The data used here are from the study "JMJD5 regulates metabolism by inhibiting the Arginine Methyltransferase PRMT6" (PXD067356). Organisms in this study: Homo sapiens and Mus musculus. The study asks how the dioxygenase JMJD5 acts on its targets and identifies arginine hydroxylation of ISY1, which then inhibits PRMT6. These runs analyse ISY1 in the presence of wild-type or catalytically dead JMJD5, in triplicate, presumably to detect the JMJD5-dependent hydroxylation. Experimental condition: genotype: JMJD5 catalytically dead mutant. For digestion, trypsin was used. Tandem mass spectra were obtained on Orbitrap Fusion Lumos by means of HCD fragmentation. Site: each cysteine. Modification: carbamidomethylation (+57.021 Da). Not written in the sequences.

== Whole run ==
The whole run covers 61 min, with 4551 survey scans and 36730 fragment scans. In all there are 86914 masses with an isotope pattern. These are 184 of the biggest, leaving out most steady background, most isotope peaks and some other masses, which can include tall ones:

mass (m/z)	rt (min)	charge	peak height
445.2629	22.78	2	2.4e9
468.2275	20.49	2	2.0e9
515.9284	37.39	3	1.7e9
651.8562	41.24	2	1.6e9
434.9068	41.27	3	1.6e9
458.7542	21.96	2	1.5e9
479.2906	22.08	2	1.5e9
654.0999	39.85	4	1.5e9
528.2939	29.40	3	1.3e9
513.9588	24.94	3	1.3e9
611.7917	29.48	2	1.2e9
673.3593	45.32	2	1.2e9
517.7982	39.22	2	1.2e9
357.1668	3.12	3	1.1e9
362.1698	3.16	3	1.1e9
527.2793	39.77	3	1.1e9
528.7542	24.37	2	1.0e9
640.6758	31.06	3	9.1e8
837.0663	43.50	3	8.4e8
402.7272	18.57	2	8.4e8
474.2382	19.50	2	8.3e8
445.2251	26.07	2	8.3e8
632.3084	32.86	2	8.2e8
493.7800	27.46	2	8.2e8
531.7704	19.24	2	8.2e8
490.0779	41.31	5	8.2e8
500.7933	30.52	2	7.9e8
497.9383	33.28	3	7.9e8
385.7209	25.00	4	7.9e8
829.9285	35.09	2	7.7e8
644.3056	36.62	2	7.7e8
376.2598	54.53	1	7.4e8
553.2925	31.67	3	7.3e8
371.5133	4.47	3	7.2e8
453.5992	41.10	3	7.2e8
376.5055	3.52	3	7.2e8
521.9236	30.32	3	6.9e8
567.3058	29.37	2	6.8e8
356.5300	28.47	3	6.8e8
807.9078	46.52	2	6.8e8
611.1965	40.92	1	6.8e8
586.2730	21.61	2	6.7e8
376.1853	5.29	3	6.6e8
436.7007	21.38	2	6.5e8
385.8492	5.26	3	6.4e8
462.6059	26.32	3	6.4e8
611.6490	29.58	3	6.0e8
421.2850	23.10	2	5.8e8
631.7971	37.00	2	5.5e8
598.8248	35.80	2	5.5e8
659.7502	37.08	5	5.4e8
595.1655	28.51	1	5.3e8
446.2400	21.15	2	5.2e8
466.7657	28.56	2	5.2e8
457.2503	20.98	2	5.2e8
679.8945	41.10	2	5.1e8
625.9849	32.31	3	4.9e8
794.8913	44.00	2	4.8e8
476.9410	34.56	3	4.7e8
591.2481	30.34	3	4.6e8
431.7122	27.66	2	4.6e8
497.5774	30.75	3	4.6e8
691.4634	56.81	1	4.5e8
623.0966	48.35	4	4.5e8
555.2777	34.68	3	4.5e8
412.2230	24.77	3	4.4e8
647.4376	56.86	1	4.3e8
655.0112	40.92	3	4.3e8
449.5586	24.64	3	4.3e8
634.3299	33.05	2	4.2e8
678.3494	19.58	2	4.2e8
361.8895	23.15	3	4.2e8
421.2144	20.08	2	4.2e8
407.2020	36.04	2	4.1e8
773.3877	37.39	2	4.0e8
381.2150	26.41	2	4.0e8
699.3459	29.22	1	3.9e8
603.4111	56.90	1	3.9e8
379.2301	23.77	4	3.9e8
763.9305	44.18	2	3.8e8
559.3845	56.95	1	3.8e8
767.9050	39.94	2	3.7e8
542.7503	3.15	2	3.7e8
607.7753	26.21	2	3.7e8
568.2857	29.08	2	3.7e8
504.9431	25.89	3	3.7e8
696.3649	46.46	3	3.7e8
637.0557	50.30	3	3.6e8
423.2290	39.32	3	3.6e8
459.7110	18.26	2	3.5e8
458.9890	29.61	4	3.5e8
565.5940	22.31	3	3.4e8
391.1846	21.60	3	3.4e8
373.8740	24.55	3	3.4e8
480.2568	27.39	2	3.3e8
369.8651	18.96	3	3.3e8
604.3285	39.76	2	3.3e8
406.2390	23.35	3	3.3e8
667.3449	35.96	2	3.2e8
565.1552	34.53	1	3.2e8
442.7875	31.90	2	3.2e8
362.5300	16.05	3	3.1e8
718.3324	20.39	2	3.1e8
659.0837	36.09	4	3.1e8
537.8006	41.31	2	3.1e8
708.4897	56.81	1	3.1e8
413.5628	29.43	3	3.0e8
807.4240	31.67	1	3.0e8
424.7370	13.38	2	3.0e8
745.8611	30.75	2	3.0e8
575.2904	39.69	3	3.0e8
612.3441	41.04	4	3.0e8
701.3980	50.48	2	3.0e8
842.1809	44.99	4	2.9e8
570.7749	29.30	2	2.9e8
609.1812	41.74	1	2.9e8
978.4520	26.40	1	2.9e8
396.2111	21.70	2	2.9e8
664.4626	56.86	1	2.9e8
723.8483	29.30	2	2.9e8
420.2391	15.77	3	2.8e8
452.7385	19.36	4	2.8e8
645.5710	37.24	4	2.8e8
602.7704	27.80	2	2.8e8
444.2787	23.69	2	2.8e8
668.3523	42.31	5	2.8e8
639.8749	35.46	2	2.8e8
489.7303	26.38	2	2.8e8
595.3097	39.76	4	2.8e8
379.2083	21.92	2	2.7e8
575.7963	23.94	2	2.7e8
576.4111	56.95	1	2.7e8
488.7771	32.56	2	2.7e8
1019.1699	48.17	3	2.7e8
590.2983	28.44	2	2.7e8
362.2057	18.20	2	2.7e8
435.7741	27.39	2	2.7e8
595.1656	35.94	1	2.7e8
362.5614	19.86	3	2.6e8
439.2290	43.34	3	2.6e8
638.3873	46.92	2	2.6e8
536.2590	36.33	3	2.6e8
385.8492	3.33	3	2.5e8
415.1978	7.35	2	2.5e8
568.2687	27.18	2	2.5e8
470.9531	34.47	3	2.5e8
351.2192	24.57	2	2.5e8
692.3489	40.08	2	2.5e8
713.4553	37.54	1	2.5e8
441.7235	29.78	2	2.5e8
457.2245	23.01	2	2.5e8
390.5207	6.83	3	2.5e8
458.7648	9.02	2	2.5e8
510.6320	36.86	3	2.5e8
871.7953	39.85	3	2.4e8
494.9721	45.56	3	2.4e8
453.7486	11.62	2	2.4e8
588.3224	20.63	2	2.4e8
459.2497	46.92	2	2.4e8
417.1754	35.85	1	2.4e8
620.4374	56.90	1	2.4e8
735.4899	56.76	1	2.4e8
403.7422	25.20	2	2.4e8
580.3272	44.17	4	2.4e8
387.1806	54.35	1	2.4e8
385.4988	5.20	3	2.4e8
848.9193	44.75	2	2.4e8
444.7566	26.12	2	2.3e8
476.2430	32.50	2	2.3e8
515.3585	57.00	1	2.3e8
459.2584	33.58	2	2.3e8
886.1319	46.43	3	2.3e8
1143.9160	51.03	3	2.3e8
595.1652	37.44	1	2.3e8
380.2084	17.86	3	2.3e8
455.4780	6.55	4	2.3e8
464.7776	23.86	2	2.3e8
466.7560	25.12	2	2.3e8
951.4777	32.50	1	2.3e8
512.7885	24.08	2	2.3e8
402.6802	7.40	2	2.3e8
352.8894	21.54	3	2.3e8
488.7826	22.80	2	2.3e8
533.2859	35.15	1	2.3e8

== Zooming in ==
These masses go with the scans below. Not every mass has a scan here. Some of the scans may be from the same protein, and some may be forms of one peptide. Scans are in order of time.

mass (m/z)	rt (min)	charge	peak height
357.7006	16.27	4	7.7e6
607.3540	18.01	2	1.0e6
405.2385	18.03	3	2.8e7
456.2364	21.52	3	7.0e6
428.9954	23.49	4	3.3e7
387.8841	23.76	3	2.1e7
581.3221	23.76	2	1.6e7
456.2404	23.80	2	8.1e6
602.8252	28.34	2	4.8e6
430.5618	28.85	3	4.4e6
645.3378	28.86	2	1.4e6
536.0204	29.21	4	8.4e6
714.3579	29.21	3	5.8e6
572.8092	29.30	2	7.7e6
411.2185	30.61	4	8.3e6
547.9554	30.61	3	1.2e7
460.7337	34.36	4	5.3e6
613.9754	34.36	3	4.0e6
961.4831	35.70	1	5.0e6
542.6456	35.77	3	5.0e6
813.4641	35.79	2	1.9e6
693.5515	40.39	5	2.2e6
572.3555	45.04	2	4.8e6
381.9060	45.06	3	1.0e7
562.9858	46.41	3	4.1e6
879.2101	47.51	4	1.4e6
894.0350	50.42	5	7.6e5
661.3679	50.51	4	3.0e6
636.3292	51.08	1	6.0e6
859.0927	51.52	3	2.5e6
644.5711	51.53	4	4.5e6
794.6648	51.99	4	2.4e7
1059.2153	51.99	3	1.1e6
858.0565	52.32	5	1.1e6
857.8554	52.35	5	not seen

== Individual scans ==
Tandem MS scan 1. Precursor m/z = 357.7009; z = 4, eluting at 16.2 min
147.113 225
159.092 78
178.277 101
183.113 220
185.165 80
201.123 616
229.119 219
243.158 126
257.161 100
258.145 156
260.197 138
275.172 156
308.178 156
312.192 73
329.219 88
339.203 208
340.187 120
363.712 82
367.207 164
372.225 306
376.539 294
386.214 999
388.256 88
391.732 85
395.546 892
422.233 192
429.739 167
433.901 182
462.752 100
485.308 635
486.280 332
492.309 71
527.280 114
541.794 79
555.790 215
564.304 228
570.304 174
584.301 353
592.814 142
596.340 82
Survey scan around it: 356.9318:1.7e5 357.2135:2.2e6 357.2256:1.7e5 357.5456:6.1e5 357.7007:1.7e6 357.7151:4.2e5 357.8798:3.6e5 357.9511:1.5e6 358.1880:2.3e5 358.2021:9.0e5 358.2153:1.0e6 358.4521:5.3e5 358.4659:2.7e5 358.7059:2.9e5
Peak assignments: y1 at 147.113 | b9++ at 564.304 | b9+++ at 376.539 | b10++ at 592.814 | b10+++ at 395.546 | b8-NH3++ at 527.280 | b9-NH3++ at 555.790 | b10-NH3++ at 584.301 | immonium W at 159.092
Proposed sequence: VRRQRMWGGGPK
Reliability: 0.70
From: DNA-directed RNA polymerase III subunit RPC2 (POLR3B, Q9NW08), if the peptide is right

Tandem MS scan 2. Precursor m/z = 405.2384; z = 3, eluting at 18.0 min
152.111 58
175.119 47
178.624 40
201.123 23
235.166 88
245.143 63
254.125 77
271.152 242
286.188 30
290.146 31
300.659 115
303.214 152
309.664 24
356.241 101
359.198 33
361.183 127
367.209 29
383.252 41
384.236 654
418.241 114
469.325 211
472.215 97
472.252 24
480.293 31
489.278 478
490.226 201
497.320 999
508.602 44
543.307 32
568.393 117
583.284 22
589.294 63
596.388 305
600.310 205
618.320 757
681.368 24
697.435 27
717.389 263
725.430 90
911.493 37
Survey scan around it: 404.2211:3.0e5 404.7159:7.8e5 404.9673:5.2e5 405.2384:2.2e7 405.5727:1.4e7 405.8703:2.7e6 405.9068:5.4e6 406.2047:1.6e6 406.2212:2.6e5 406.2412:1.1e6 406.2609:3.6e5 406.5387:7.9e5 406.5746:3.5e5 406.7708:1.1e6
Peak assignments: y2 at 303.214 | y2++ at 152.111 | y3 at 418.241 | y4 at 489.278 | y4++ at 245.143 | y5 at 618.320 | y5++ at 309.664 | y6 at 717.389 | y6++ at 359.198 | b2 at 271.152 | b3 at 384.236 | b4 at 497.320 | b5 at 596.388 | b6 at 725.430 | b8 at 911.493 | y2-NH3 at 286.188 | y4-NH3 at 472.252 | y5-H2O at 600.310 | y5-H2O++ at 300.659 | b2-NH3 at 254.125 | b3-NH3 at 367.209 | b4-NH3 at 480.293 | a3 at 356.241 | a4 at 469.325 | a5 at 568.393 | a6 at 697.435 | int(EADR) at 472.215
Proposed sequence: NRIIVEADRK
Reliability: 0.99
From: DNA-directed RNA polymerase III subunit RPC2 (POLR3B, Q9NW08)

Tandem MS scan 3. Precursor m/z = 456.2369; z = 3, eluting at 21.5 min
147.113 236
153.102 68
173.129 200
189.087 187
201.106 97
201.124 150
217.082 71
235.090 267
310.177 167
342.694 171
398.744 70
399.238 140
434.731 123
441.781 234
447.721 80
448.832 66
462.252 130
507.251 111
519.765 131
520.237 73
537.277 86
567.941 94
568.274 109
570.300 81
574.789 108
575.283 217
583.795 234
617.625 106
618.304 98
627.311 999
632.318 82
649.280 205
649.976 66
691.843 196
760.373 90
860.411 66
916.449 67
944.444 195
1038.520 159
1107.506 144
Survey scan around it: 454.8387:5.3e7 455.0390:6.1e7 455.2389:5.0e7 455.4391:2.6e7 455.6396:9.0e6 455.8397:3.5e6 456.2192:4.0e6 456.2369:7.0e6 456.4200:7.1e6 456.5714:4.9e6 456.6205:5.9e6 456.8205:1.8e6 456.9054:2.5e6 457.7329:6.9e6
Peak assignments: no ion series assigned
Proposed sequence: unidentified

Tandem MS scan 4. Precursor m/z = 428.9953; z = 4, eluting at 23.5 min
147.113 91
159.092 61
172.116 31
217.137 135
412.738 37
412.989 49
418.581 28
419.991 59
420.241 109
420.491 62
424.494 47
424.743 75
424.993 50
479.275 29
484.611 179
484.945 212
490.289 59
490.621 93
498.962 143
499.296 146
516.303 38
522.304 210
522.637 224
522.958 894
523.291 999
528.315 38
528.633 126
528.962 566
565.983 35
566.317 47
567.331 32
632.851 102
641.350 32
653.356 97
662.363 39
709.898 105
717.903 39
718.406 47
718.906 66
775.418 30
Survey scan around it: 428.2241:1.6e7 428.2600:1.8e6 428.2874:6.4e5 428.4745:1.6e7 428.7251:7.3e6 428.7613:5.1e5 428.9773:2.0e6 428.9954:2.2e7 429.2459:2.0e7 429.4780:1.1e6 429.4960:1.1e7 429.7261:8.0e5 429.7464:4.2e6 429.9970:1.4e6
Peak assignments: no ion series assigned
Proposed sequence: unassigned

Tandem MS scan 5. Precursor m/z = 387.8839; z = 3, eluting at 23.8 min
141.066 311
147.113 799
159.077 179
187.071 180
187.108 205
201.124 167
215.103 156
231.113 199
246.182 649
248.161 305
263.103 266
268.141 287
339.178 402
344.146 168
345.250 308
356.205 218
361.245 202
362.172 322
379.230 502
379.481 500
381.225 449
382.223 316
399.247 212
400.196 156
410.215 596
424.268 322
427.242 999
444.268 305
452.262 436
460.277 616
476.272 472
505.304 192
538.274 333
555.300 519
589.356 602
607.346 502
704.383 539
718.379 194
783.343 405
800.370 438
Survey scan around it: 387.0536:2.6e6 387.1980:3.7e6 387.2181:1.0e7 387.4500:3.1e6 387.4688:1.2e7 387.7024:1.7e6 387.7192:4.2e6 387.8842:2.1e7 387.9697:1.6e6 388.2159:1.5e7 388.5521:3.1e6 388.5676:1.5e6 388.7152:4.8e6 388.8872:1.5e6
Peak assignments: y1 at 147.113 | y2 at 246.182 | y3 at 345.250 | y4 at 460.277 | y5 at 607.346 | b3 at 356.205 | b4 at 427.242 | b5 at 555.300 | y6-NH3 at 718.379 | b2-NH3 at 268.141 | b3-NH3 at 339.178 | b4-NH3 at 410.215 | b5-NH3 at 538.274 | b7-NH3 at 800.370 | b7-H2O++ at 400.196 | a4 at 399.247 | int(DV-CO) at 187.108 | int(DV) at 215.103 | int(FD) at 263.103 | int(FDV) at 362.172
Proposed sequence: QRAAQFDVVK
Reliability: 0.99
From: DNA-directed RNA polymerase III subunit RPC2 (POLR3B, Q9NW08)

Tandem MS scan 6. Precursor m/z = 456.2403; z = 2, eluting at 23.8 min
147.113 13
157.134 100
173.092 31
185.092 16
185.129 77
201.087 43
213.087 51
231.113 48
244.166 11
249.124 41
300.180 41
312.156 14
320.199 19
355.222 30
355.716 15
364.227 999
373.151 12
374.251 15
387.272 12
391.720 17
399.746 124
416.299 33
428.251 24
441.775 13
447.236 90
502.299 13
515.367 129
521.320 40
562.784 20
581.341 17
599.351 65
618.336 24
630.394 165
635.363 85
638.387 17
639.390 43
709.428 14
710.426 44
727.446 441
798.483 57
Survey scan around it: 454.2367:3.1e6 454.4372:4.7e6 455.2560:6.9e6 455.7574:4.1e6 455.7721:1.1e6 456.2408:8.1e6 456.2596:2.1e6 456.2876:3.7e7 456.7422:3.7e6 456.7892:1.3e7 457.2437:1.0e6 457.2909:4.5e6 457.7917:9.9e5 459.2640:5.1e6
Peak assignments: y1 at 147.113 | y3 at 374.251 | y4 at 521.320 | y5 at 635.363 | y6++ at 391.720 | y5-NH3 at 618.336 | b3-H2O at 373.151 | a2 at 249.124 | p-H2O++ at 447.236
Proposed sequence: EFNFRAK
Reliability: 0.90
From: DNA-directed RNA polymerase III subunit RPC2 (POLR3B, Q9NW08)

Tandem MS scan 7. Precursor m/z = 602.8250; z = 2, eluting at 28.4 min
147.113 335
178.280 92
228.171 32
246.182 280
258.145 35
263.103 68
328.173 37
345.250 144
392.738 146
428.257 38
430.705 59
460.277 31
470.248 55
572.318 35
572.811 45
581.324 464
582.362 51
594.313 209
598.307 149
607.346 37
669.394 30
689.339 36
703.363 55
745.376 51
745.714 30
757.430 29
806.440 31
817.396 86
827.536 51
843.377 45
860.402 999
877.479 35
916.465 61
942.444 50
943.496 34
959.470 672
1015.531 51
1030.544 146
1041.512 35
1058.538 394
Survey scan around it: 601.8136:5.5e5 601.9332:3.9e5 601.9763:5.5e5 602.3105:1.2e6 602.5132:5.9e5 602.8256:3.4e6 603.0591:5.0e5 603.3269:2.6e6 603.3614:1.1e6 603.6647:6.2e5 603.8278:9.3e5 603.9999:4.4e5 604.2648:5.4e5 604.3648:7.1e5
Relative to scan 5, this peptide measures about 43.01 Da heavier. Recurring here: that scan's y1, y2, y3, y4 and y5. Shifted by that mass: scan 5's b4 to 470.248, b5 to 598.307.
Peak assignments: y1 at 147.113 | y2 at 246.182 | y3 at 345.250 | y4 at 460.277 | y5 at 607.346 | y7 at 806.440 | y8 at 877.479 | b2 at 328.173 | b4 at 470.248 | b5 at 598.307 | b6 at 745.376 | b7 at 860.402 | b7++ at 430.705 | b8 at 959.470 | b9 at 1058.538 | y2-H2O at 228.171 | b7-NH3 at 843.377 | b8-NH3 at 942.444 | b9-NH3 at 1041.512 | a9 at 1030.544 | p-NH3++ at 594.313 | int(FD) at 263.103
Proposed sequence: (+43.01)-QRAAQFDVVK
Reliability: 0.80
From: DNA-directed RNA polymerase III subunit RPC2 (POLR3B, Q9NW08), if the peptide is right

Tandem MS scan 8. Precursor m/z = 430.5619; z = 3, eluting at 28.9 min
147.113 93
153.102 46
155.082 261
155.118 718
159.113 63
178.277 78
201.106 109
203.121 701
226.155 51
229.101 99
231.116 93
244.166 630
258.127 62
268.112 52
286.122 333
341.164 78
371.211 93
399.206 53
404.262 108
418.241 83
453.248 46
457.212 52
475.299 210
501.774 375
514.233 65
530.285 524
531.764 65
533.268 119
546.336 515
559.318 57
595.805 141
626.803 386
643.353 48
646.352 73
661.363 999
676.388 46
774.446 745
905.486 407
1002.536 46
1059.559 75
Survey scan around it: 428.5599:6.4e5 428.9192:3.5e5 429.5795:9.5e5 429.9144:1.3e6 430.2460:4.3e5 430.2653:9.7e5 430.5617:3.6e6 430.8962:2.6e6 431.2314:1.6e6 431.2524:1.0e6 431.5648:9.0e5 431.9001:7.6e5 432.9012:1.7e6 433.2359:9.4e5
Peak assignments: y1 at 147.113 | y3 at 404.262 | y4 at 475.299 | y5 at 546.336 | y6 at 661.363 | y7 at 774.446 | y8 at 905.486 | y8++ at 453.248 | y9 at 1002.536 | y9++ at 501.774 | y10 at 1059.559 | y10++ at 530.285 | y11++ at 595.805 | b2 at 231.116 | y6-H2O at 643.353 | a2 at 203.121 | int(GP) at 155.082 | int(PM-CO) at 201.106 | int(PM) at 229.101 | int(MGP) at 286.122 | int(GPML) at 399.206 | int(PMLD) at 457.212
Proposed sequence: VMGPMLDAATRK
Reliability: 0.99
From: DNA-directed RNA polymerase III subunit RPC2 (POLR3B, Q9NW08)

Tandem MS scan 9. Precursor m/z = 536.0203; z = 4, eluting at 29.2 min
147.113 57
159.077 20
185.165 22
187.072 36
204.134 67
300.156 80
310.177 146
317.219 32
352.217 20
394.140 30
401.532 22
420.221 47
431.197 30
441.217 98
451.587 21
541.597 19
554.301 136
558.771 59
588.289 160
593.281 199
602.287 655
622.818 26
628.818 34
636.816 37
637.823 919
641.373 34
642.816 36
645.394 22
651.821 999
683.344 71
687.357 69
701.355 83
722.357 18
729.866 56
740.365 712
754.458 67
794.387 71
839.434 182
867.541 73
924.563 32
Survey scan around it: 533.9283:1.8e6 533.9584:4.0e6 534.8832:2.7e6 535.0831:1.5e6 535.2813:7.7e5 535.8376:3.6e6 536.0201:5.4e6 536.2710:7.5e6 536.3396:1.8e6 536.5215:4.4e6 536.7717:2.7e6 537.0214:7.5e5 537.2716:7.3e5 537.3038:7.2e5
Peak assignments: y1 at 147.113 | y2 at 310.177 | y3 at 441.217 | y4 at 554.301 | y5 at 683.344 | y6 at 740.365 | y7 at 839.434 | y7++ at 420.221 | b10++ at 558.771 | b11++ at 602.287 | b12++ at 651.821 | b13++ at 701.355 | b14++ at 729.866 | b15++ at 794.387 | y6-H2O at 722.357 | b11-H2O++ at 593.281 | b12-H2O++ at 642.816 | int(GE-CO) at 159.077 | int(GE) at 187.072 | int(GEL) at 300.156 | int(GELM) at 431.197
Proposed sequence: TRMQNQRGSGSVVGELMYK
Reliability: 0.99
From: Electrogenic aspartate/glutamate antiporter SLC25A12, mitochondrial (SLC25A12, O75746)

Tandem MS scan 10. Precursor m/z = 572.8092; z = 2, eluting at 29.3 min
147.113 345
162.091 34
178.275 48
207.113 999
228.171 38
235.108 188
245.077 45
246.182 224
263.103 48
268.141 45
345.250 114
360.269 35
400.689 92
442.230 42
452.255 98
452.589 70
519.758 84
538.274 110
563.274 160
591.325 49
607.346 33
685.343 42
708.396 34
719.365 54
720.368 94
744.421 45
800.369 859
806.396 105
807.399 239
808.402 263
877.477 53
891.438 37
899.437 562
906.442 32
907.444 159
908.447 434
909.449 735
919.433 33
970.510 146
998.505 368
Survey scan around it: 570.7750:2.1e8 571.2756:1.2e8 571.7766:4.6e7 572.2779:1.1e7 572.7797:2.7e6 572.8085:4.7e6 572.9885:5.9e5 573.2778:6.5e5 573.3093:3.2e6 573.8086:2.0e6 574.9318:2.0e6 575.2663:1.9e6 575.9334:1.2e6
Relative to scan 5, the neutral mass is about 17.03 Da lighter. Recurring here: that scan's y1, y2, y3 and y5. Shifted by that mass: that scan's b5 to 538.274.
Peak assignments: y1 at 147.113 | y2 at 246.182 | y3 at 345.250 | y5 at 607.346 | y8 at 877.477 | b2 at 268.141 | b5 at 538.274 | b6 at 685.343 | b7 at 800.369 | b7++ at 400.689 | b8 at 899.437 | b9 at 998.505 | y2-H2O at 228.171 | a9 at 970.510
Proposed sequence: (-17.03)-QRAAQFDVVK
Reliability: 0.99
From: DNA-directed RNA polymerase III subunit RPC2 (POLR3B, Q9NW08)

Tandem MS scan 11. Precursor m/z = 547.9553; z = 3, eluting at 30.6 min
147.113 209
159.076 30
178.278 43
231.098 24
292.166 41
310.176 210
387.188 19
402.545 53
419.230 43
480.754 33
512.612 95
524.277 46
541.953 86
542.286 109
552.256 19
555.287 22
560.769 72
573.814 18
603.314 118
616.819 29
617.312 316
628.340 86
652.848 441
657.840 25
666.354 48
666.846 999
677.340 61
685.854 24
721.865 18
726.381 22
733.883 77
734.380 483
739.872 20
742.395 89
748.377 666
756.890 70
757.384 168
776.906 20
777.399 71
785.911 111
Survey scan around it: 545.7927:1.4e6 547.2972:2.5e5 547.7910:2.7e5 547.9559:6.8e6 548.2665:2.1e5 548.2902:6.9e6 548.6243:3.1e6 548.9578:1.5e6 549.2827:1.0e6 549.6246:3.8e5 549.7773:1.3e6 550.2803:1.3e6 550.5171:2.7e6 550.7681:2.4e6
Peak assignments: y1 at 147.113 | y2 at 310.176 | y10++ at 628.340 | y11++ at 685.854 | y12++ at 742.395 | y13++ at 785.911 | y13+++ at 524.277 | b2 at 159.076 | b4 at 387.188 | b9++ at 480.754 | b10++ at 560.769 | b11++ at 617.312 | b12++ at 666.846 | b13++ at 748.377 | y2-H2O at 292.166 | y11-NH3++ at 677.340 | y12-NH3++ at 733.883 | y13-H2O++ at 776.906 | y13-NH3++ at 777.399 | b10-NH3++ at 552.256 | b12-H2O++ at 657.840 | p-H2O+++ at 541.953 | p-NH3+++ at 542.286
Proposed sequence: ASLDRGFGRCLVYK
Reliability: 0.99
From: DNA-directed RNA polymerase III subunit RPC2 (POLR3B, Q9NW08)

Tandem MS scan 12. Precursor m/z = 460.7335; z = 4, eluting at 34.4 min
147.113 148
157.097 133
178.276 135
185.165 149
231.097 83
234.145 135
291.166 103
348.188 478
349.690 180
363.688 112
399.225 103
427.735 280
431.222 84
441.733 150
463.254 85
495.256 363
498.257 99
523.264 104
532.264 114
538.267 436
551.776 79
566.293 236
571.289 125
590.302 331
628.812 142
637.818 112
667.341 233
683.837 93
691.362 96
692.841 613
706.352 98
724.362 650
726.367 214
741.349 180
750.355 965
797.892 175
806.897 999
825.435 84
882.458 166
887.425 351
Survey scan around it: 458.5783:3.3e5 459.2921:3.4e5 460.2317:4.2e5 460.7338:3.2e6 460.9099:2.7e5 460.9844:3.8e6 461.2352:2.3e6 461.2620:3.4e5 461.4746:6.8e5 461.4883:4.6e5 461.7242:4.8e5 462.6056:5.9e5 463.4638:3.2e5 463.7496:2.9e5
Peak assignments: y1 at 147.113 | y2 at 234.145 | y3 at 291.166 | y4 at 348.188 | y5 at 495.256 | y6 at 566.293 | y7 at 667.341 | y8 at 724.362 | y9 at 887.425 | y13++ at 692.841 | y14++ at 750.355 | y15++ at 806.897 | y15+++ at 538.267 | y16+++ at 571.289 | y17+++ at 590.302 | b12++ at 637.818 | y8-H2O at 706.352 | y13-H2O++ at 683.837 | y14-H2O++ at 741.349 | y15-H2O++ at 797.892 | b12-H2O++ at 628.812 | int(GV) at 157.097 | int(GRFH) at 498.257
Proposed sequence: AGVLDGRFHYGTAFGGSK
Reliability: 0.99
From: DNA-directed RNA polymerase III subunit RPC2 (POLR3B, Q9NW08)

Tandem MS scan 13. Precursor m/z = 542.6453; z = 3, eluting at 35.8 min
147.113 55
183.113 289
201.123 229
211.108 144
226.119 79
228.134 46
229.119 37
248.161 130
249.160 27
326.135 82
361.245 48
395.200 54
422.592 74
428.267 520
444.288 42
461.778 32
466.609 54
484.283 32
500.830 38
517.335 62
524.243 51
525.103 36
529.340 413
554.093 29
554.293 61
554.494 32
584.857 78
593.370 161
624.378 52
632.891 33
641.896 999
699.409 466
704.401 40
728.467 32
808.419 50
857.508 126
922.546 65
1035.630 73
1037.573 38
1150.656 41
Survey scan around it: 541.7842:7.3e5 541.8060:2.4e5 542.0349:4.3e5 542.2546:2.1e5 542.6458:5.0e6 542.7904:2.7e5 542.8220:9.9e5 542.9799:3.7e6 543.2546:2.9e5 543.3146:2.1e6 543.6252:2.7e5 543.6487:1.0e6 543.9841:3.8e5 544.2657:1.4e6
Peak assignments: y1 at 147.113 | y2 at 248.161 | y3 at 361.245 | y5 at 517.335 | y8++ at 444.288 | y9++ at 500.830 | y10++ at 529.340 | y11++ at 593.370 | y12++ at 641.896 | y12+++ at 428.267 | y13++ at 699.409 | y13+++ at 466.609 | b2 at 229.119 | y11-NH3++ at 584.857 | y12-H2O++ at 632.891 | b2-H2O at 211.108 | b3-H2O at 326.135 | a2 at 201.123 | int(PQ) at 226.119
Proposed sequence: EVDPQGLRTIGVITK
Reliability: 0.99
From: Dynamin-2 (DNM2, P50570) (or a close relative)

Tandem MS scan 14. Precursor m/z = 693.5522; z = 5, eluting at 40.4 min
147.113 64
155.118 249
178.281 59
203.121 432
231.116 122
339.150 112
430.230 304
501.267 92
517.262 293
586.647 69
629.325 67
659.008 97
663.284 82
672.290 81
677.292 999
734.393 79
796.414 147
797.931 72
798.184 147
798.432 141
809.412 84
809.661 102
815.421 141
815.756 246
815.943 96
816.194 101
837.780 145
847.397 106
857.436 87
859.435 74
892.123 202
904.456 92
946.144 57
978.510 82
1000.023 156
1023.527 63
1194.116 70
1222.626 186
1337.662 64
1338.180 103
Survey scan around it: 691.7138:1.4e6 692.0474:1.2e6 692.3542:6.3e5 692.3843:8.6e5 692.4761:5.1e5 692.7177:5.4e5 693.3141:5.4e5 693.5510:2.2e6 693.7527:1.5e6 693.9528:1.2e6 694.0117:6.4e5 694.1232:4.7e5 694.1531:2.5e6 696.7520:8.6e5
Peak assignments: y1 at 147.113 | y4 at 430.230 | y5 at 517.262 | y6 at 677.292 | y6++ at 339.150 | y8 at 847.397 | b2 at 231.116 | b24+++ at 892.123 | a2 at 203.121
Proposed sequence: VMGPMLDAATRKPIWRHEILDADGICSPGEK
Reliability: 0.90
From: DNA-directed RNA polymerase III subunit RPC2 (POLR3B, Q9NW08)

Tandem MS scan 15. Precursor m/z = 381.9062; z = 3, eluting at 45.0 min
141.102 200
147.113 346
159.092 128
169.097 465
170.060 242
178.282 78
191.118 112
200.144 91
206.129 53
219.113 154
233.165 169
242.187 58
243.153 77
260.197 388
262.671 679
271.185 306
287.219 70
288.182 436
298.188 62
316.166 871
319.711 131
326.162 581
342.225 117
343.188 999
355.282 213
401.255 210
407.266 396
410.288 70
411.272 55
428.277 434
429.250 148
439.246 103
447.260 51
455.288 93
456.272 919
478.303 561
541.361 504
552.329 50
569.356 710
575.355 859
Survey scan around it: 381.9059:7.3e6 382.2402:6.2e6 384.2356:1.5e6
Peak assignments: y1 at 147.113 | y2 at 260.197 | y3 at 407.266 | y4 at 478.303 | y5 at 575.355 | y5++ at 288.182 | b2 at 343.188 | b3 at 456.272 | b4 at 569.356 | y2-H2O at 242.187 | b2-NH3 at 326.162 | b3-NH3 at 439.246 | b4-NH3 at 552.329 | a3 at 428.277 | a4 at 541.361 | int(PA-CO) at 141.102 | int(PA) at 169.097 | int(AF-CO) at 191.118 | int(AF) at 219.113 | int(PAF) at 316.166 | int(LPAF) at 429.250 | immonium W at 159.092
Proposed sequence: WRLLPAFLK
Reliability: 0.99
From: DNA-directed RNA polymerase III subunit RPC2 (POLR3B, Q9NW08)

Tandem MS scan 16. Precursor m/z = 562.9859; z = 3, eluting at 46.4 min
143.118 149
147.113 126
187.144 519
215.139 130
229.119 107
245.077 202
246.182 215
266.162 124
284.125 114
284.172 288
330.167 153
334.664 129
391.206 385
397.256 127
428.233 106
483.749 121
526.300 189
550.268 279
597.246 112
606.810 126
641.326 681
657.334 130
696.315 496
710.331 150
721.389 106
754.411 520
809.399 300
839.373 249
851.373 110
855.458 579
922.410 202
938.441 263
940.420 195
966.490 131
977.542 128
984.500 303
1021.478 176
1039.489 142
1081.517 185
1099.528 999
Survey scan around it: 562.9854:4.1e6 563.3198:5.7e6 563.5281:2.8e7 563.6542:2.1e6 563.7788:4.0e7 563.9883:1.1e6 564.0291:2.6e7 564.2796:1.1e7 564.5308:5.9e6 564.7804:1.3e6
Peak assignments: y1 at 147.113 | y2 at 246.182 | y8 at 977.542 | b3 at 284.125 | b13++ at 721.389
Proposed sequence: PGELSLLSYIRPDVK
Reliability: 0.45
From: S1 RNA-binding domain-containing protein 1 (SRBD1, Q8N5C6), if the peptide is right

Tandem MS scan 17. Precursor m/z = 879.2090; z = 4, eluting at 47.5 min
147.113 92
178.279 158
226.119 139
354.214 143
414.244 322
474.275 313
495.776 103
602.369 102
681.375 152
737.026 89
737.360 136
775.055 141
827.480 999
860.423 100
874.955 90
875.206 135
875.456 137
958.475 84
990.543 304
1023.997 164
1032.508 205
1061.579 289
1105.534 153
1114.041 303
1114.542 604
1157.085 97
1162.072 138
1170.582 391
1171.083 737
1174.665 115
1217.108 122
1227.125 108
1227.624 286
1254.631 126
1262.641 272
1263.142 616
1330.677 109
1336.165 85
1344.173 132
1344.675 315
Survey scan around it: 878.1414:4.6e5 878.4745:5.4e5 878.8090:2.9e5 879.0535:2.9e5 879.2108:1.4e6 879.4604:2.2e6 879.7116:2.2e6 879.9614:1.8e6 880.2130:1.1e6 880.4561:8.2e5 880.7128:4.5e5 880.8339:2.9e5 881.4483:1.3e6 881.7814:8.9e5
Peak assignments: y1 at 147.113 | y4 at 474.275 | y5 at 602.369 | y7 at 827.480 | y7++ at 414.244 | y8 at 990.543 | y8++ at 495.776 | y9 at 1061.579 | y10 at 1174.665 | b18++ at 1032.508 | b19++ at 1114.041 | b20++ at 1170.582 | b21++ at 1227.125 | b22++ at 1262.641 | b23++ at 1344.173 | b13-NH3++ at 737.360 | b17-NH3++ at 958.475 | b18-NH3++ at 1023.997 | b19-NH3++ at 1105.534 | b20-NH3++ at 1162.072 | p-NH3++++ at 874.955 | int(PQ) at 226.119 | int(PQK) at 354.214 | int(PQKPMV) at 681.375 | p-NH3++++ iso1 at 875.206 | p-NH3++++ iso2 at 875.456 | b19++ iso1 at 1114.542 | b20++ iso1 at 1171.083 | b21++ iso1 at 1227.624 | b22++ iso1 at 1263.142 | b23++ iso1 at 1344.675
Proposed sequence: QAMGTIGYNQRNRIDTLMYLLAYPQKPMVK
Reliability: 0.90
From: DNA-directed RNA polymerase III subunit RPC2 (POLR3B, Q9NW08)

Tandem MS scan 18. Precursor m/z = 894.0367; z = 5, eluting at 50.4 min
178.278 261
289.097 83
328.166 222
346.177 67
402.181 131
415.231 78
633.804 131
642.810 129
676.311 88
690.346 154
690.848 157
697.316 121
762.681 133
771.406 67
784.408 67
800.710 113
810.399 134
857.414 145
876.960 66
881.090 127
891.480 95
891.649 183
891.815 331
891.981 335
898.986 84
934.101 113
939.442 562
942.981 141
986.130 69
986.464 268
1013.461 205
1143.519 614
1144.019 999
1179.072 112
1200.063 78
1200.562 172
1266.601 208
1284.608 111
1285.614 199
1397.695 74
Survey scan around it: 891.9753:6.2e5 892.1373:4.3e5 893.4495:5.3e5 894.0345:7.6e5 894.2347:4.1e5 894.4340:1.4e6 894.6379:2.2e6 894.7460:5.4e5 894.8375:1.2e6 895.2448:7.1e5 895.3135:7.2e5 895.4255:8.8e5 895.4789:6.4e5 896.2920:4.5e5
Peak assignments: y17++ at 1013.461 | y19++ at 1143.519 | y19+++ at 762.681 | y20++ at 1200.063 | y24+++ at 934.101 | y26+++ at 986.130 | b6 at 697.316 | b7 at 810.399 | b8 at 939.442 | b11 at 1284.608 | b11++ at 642.810 | b12 at 1397.695 | b14++ at 784.408 | b11-H2O at 1266.601 | b11-H2O++ at 633.804 | b12-H2O++ at 690.346 | int(CAG) at 289.097 | int(PFT-H2O) at 328.166 | int(PFT) at 346.177 | int(CAGL) at 402.181 | b12-H2O++ iso1 at 690.848 | y19++ iso1 at 1144.019 | y20++ iso1 at 1200.562
Proposed sequence: DTTHLEIEPFTLLGVCAGLIPYPHHNQSPRNTYQCAMGK
Reliability: 0.90
From: DNA-directed RNA polymerase III subunit RPC2 (POLR3B, Q9NW08)

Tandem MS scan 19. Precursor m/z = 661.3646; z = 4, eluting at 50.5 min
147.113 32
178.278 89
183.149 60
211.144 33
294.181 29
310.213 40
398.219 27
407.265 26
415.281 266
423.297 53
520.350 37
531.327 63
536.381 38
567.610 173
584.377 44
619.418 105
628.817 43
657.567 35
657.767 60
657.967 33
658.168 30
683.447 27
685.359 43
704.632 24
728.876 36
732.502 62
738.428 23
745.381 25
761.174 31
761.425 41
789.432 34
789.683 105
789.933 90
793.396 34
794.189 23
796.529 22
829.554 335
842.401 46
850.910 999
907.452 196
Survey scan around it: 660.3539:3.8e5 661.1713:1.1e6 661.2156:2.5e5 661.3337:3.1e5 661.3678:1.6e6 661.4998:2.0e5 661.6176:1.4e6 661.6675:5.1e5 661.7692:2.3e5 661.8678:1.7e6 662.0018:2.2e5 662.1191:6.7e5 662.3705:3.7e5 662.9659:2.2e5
Peak assignments: y1 at 147.113 | y2 at 294.181 | y3 at 407.265 | y4 at 520.350 | y5 at 619.418 | y5++ at 310.213 | y6 at 732.502 | y7 at 829.554 | y7++ at 415.281 | b10++ at 628.817 | b11++ at 685.359 | b12++ at 728.876 | b13++ at 793.396 | b14++ at 850.910 | b14+++ at 567.610 | b15++ at 907.452 | b14-NH3++ at 842.401 | int(IP-CO) at 183.149 | int(IP) at 211.144 | int(IPIV) at 423.297 | int(PIVII) at 536.381 | int(PIVIIF) at 683.447
Proposed sequence: (-17.03)-QGRFYLRHNTLSEDIPIVIIFK
Reliability: 0.99
From: DNA-directed RNA polymerase III subunit RPC2 (POLR3B, Q9NW08)

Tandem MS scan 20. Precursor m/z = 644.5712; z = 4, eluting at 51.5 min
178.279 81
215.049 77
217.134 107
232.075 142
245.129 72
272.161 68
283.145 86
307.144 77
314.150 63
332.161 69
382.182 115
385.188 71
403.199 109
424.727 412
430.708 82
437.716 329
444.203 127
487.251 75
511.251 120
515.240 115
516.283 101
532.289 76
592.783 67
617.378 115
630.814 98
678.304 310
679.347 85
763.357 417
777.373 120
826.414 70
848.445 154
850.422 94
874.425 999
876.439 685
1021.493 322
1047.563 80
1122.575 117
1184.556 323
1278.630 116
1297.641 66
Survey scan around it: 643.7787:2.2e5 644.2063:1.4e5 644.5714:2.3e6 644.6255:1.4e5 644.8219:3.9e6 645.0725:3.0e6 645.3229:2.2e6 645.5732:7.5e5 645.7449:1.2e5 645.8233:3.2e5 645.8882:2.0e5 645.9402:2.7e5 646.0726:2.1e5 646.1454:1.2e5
Peak assignments: y2 at 307.144 | y3 at 444.203 | y4 at 515.240 | y5 at 678.304 | y6 at 777.373 | y7 at 874.425 | y7++ at 437.716 | y8 at 1021.493 | y8++ at 511.251 | y9 at 1184.556 | y9++ at 592.783 | y10 at 1297.641 | y14++ at 850.422 | b2 at 232.075 | b6 at 763.357 | b6++ at 382.182 | b7 at 876.439 | b8++ at 487.251 | b11 at 1278.630 | b11-H2O++ at 630.814 | a7 at 848.445 | int(PF-CO) at 217.134 | int(PF) at 245.129 | int(SAI) at 272.161 | int(PFS-H2O) at 314.150 | int(PFS) at 332.161 | int(PFSA) at 403.199 | int(PFSAI) at 516.283 | int(FLRD) at 532.289 | int(PFSAIY) at 679.347
Proposed sequence: ACFLRDIPFSAIYFPVYAHCK
Reliability: 0.99
From: Electrogenic aspartate/glutamate antiporter SLC25A12, mitochondrial (SLC25A12, O75746)

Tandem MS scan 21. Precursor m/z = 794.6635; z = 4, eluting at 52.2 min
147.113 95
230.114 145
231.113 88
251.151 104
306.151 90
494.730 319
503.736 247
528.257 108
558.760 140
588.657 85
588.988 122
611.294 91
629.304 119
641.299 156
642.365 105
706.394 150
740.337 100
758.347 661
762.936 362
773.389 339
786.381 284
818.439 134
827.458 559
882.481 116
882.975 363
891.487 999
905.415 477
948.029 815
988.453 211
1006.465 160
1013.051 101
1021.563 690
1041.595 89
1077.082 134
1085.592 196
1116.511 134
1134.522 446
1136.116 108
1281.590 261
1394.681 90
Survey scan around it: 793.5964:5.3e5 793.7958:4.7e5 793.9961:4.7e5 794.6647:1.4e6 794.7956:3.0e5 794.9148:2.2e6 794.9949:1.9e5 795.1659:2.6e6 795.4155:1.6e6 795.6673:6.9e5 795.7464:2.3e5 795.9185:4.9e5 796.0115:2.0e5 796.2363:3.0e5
Peak assignments: y1 at 147.113 | y9 at 1041.595 | y11++ at 642.365 | y12++ at 706.394 | y13++ at 762.936 | y14++ at 827.458 | y15++ at 891.487 | y16++ at 948.029 | y17++ at 1021.563 | y18++ at 1085.592 | y19++ at 1136.116 | b2 at 251.151 | b4 at 528.257 | b5 at 629.304 | b6 at 758.347 | b7 at 905.415 | b8 at 1006.465 | b8++ at 503.736 | b9 at 1134.522 | b10 at 1281.590 | b10++ at 641.299 | b11 at 1394.681 | y15-H2O++ at 882.481 | y15-NH3++ at 882.975 | y17-NH3++ at 1013.051 | y18-NH3++ at 1077.082 | b5-H2O at 611.294 | b5-H2O++ at 306.151 | b6-H2O at 740.337 | b8-H2O at 988.453 | b8-H2O++ at 494.730 | b9-H2O at 1116.511 | b9-H2O++ at 558.760 | int(TQ) at 230.114
Proposed sequence: HLNYTEFTQFLQELQLEHARQAFALK
Reliability: 0.99
From: Electrogenic aspartate/glutamate antiporter SLC25A12, mitochondrial (SLC25A12, O75746)

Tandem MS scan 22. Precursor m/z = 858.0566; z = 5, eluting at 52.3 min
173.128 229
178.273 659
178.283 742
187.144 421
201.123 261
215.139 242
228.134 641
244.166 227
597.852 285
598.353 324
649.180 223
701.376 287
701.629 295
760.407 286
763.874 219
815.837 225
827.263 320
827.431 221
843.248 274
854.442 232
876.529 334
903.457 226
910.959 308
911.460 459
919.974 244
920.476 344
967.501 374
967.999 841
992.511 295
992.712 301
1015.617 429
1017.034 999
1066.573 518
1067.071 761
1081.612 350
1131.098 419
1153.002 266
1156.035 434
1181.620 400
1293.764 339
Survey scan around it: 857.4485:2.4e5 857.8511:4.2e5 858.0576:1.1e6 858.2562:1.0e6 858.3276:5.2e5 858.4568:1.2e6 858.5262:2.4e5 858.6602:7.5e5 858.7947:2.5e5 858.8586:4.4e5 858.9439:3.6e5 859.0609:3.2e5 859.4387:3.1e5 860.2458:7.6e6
Peak assignments: y2 at 244.166 | y8 at 876.529 | y16++ at 910.959 | y17++ at 967.501 | y18++ at 1017.034 | y19++ at 1066.573 | b2 at 228.134 | b11 at 1081.612 | b12++ at 597.852 | b13 at 1293.764 | p-NH3^5 at 854.442 | b12++ iso1 at 598.353 | y16++ iso1 at 911.460 | y17++ iso1 at 967.999 | y19++ iso1 at 1067.071
Proposed sequence: VQTAALRAVGNIVTGTDEQTQVVLNCDALSHFPALLTHPK as its M+1 isotope
Reliability: 0.85
From: Importin subunit alpha-3 (KPNA4, O00629)

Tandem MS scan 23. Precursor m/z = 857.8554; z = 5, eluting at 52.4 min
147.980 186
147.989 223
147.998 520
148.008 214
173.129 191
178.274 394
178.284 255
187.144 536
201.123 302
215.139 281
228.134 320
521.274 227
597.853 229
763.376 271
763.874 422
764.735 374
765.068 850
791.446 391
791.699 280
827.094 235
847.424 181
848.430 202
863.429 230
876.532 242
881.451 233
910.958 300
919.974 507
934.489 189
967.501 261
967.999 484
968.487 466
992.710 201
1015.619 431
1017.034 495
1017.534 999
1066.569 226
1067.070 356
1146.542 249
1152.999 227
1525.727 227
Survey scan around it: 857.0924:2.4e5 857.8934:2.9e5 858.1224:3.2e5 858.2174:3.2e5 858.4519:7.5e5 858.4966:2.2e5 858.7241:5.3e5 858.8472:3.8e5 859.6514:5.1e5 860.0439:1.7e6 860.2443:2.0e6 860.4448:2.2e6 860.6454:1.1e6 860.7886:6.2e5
Peak assignments: y8 at 876.532 | y16++ at 910.958 | y17++ at 967.501 | y18++ at 1017.034 | y19++ at 1066.569 | b2 at 228.134 | b12++ at 597.853 | y17++ iso1 at 967.999 | y18++ iso1 at 1017.534 | y19++ iso1 at 1067.070
Proposed sequence: VQTAALRAVGNIVTGTDEQTQVVLNCDALSHFPALLTHPK
Reliability: 0.60
From: Importin subunit alpha-3 (KPNA4, O00629), if the peptide is right

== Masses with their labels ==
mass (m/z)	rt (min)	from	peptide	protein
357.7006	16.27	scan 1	VRRQRMWGGGPK (uncertain)	POLR3B, if the peptide is right
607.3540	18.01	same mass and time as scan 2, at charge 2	NRIIVEADRK	POLR3B
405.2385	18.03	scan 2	NRIIVEADRK	POLR3B
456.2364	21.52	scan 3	unlabelled	-
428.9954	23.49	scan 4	unlabelled	-
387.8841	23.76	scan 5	QRAAQFDVVK	POLR3B
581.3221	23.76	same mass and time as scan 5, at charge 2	QRAAQFDVVK	POLR3B
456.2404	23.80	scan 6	EFNFRAK	POLR3B
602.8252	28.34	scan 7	(+43.01)-QRAAQFDVVK (uncertain)	POLR3B, if the peptide is right
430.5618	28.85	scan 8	VMGPMLDAATRK	POLR3B
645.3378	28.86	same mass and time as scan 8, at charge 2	VMGPMLDAATRK	POLR3B
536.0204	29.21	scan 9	TRMQNQRGSGSVVGELMYK	SLC25A12
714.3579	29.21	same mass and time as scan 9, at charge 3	TRMQNQRGSGSVVGELMYK	SLC25A12
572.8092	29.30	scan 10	(-17.03)-QRAAQFDVVK	POLR3B
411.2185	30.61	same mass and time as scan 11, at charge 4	ASLDRGFGRCLVYK	POLR3B
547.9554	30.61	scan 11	ASLDRGFGRCLVYK	POLR3B
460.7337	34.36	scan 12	AGVLDGRFHYGTAFGGSK	POLR3B
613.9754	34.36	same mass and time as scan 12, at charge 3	AGVLDGRFHYGTAFGGSK	POLR3B
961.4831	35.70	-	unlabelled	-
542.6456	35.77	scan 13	EVDPQGLRTIGVITK	DNM2 (or a close relative)
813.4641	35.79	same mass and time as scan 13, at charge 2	EVDPQGLRTIGVITK	DNM2 (or a close relative)
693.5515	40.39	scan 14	VMGPMLDAATRKPIWRHEILDADGICSPGEK	POLR3B
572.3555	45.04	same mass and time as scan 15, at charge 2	WRLLPAFLK	POLR3B
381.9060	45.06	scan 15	WRLLPAFLK	POLR3B
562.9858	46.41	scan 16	PGELSLLSYIRPDVK (only a guess)	SRBD1, if the peptide is right
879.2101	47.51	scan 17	QAMGTIGYNQRNRIDTLMYLLAYPQKPMVK	POLR3B
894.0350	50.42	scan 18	DTTHLEIEPFTLLGVCAGLIPYPHHNQSPRNTYQCAMGK	POLR3B
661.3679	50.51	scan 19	(-17.03)-QGRFYLRHNTLSEDIPIVIIFK	POLR3B
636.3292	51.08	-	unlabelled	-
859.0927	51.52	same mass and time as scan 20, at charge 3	ACFLRDIPFSAIYFPVYAHCK	SLC25A12
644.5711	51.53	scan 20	ACFLRDIPFSAIYFPVYAHCK	SLC25A12
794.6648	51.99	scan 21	HLNYTEFTQFLQELQLEHARQAFALK	SLC25A12
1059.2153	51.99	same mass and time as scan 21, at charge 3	HLNYTEFTQFLQELQLEHARQAFALK	SLC25A12
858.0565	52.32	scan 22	VQTAALRAVGNIVTGTDEQTQVVLNCDALSHFPALLTHPK as its M+1 isotope	KPNA4
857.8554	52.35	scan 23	VQTAALRAVGNIVTGTDEQTQVVLNCDALSHFPALLTHPK (uncertain)	KPNA4, if the peptide is right

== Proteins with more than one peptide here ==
- Scans 2, 5, 6, 8, 10, 11, 12, 14, 15, 17, 18 and 19: 11 peptides of DNA-directed RNA polymerase III subunit RPC2 (POLR3B, Q9NW08). These scans cover residues 27-35, 187-196, 220-241, 325-331, 395-404, 653-721, 760-773, 790-820 and 951-968 of its 1133 residues. Scans 1 and 7 may belong here too.
- Scans 9, 20 and 21: 3 peptides of Electrogenic aspartate/glutamate antiporter SLC25A12, mitochondrial (SLC25A12, O75746). These scans cover residues 144-169, 352-370 and 486-506 of its 678 residues.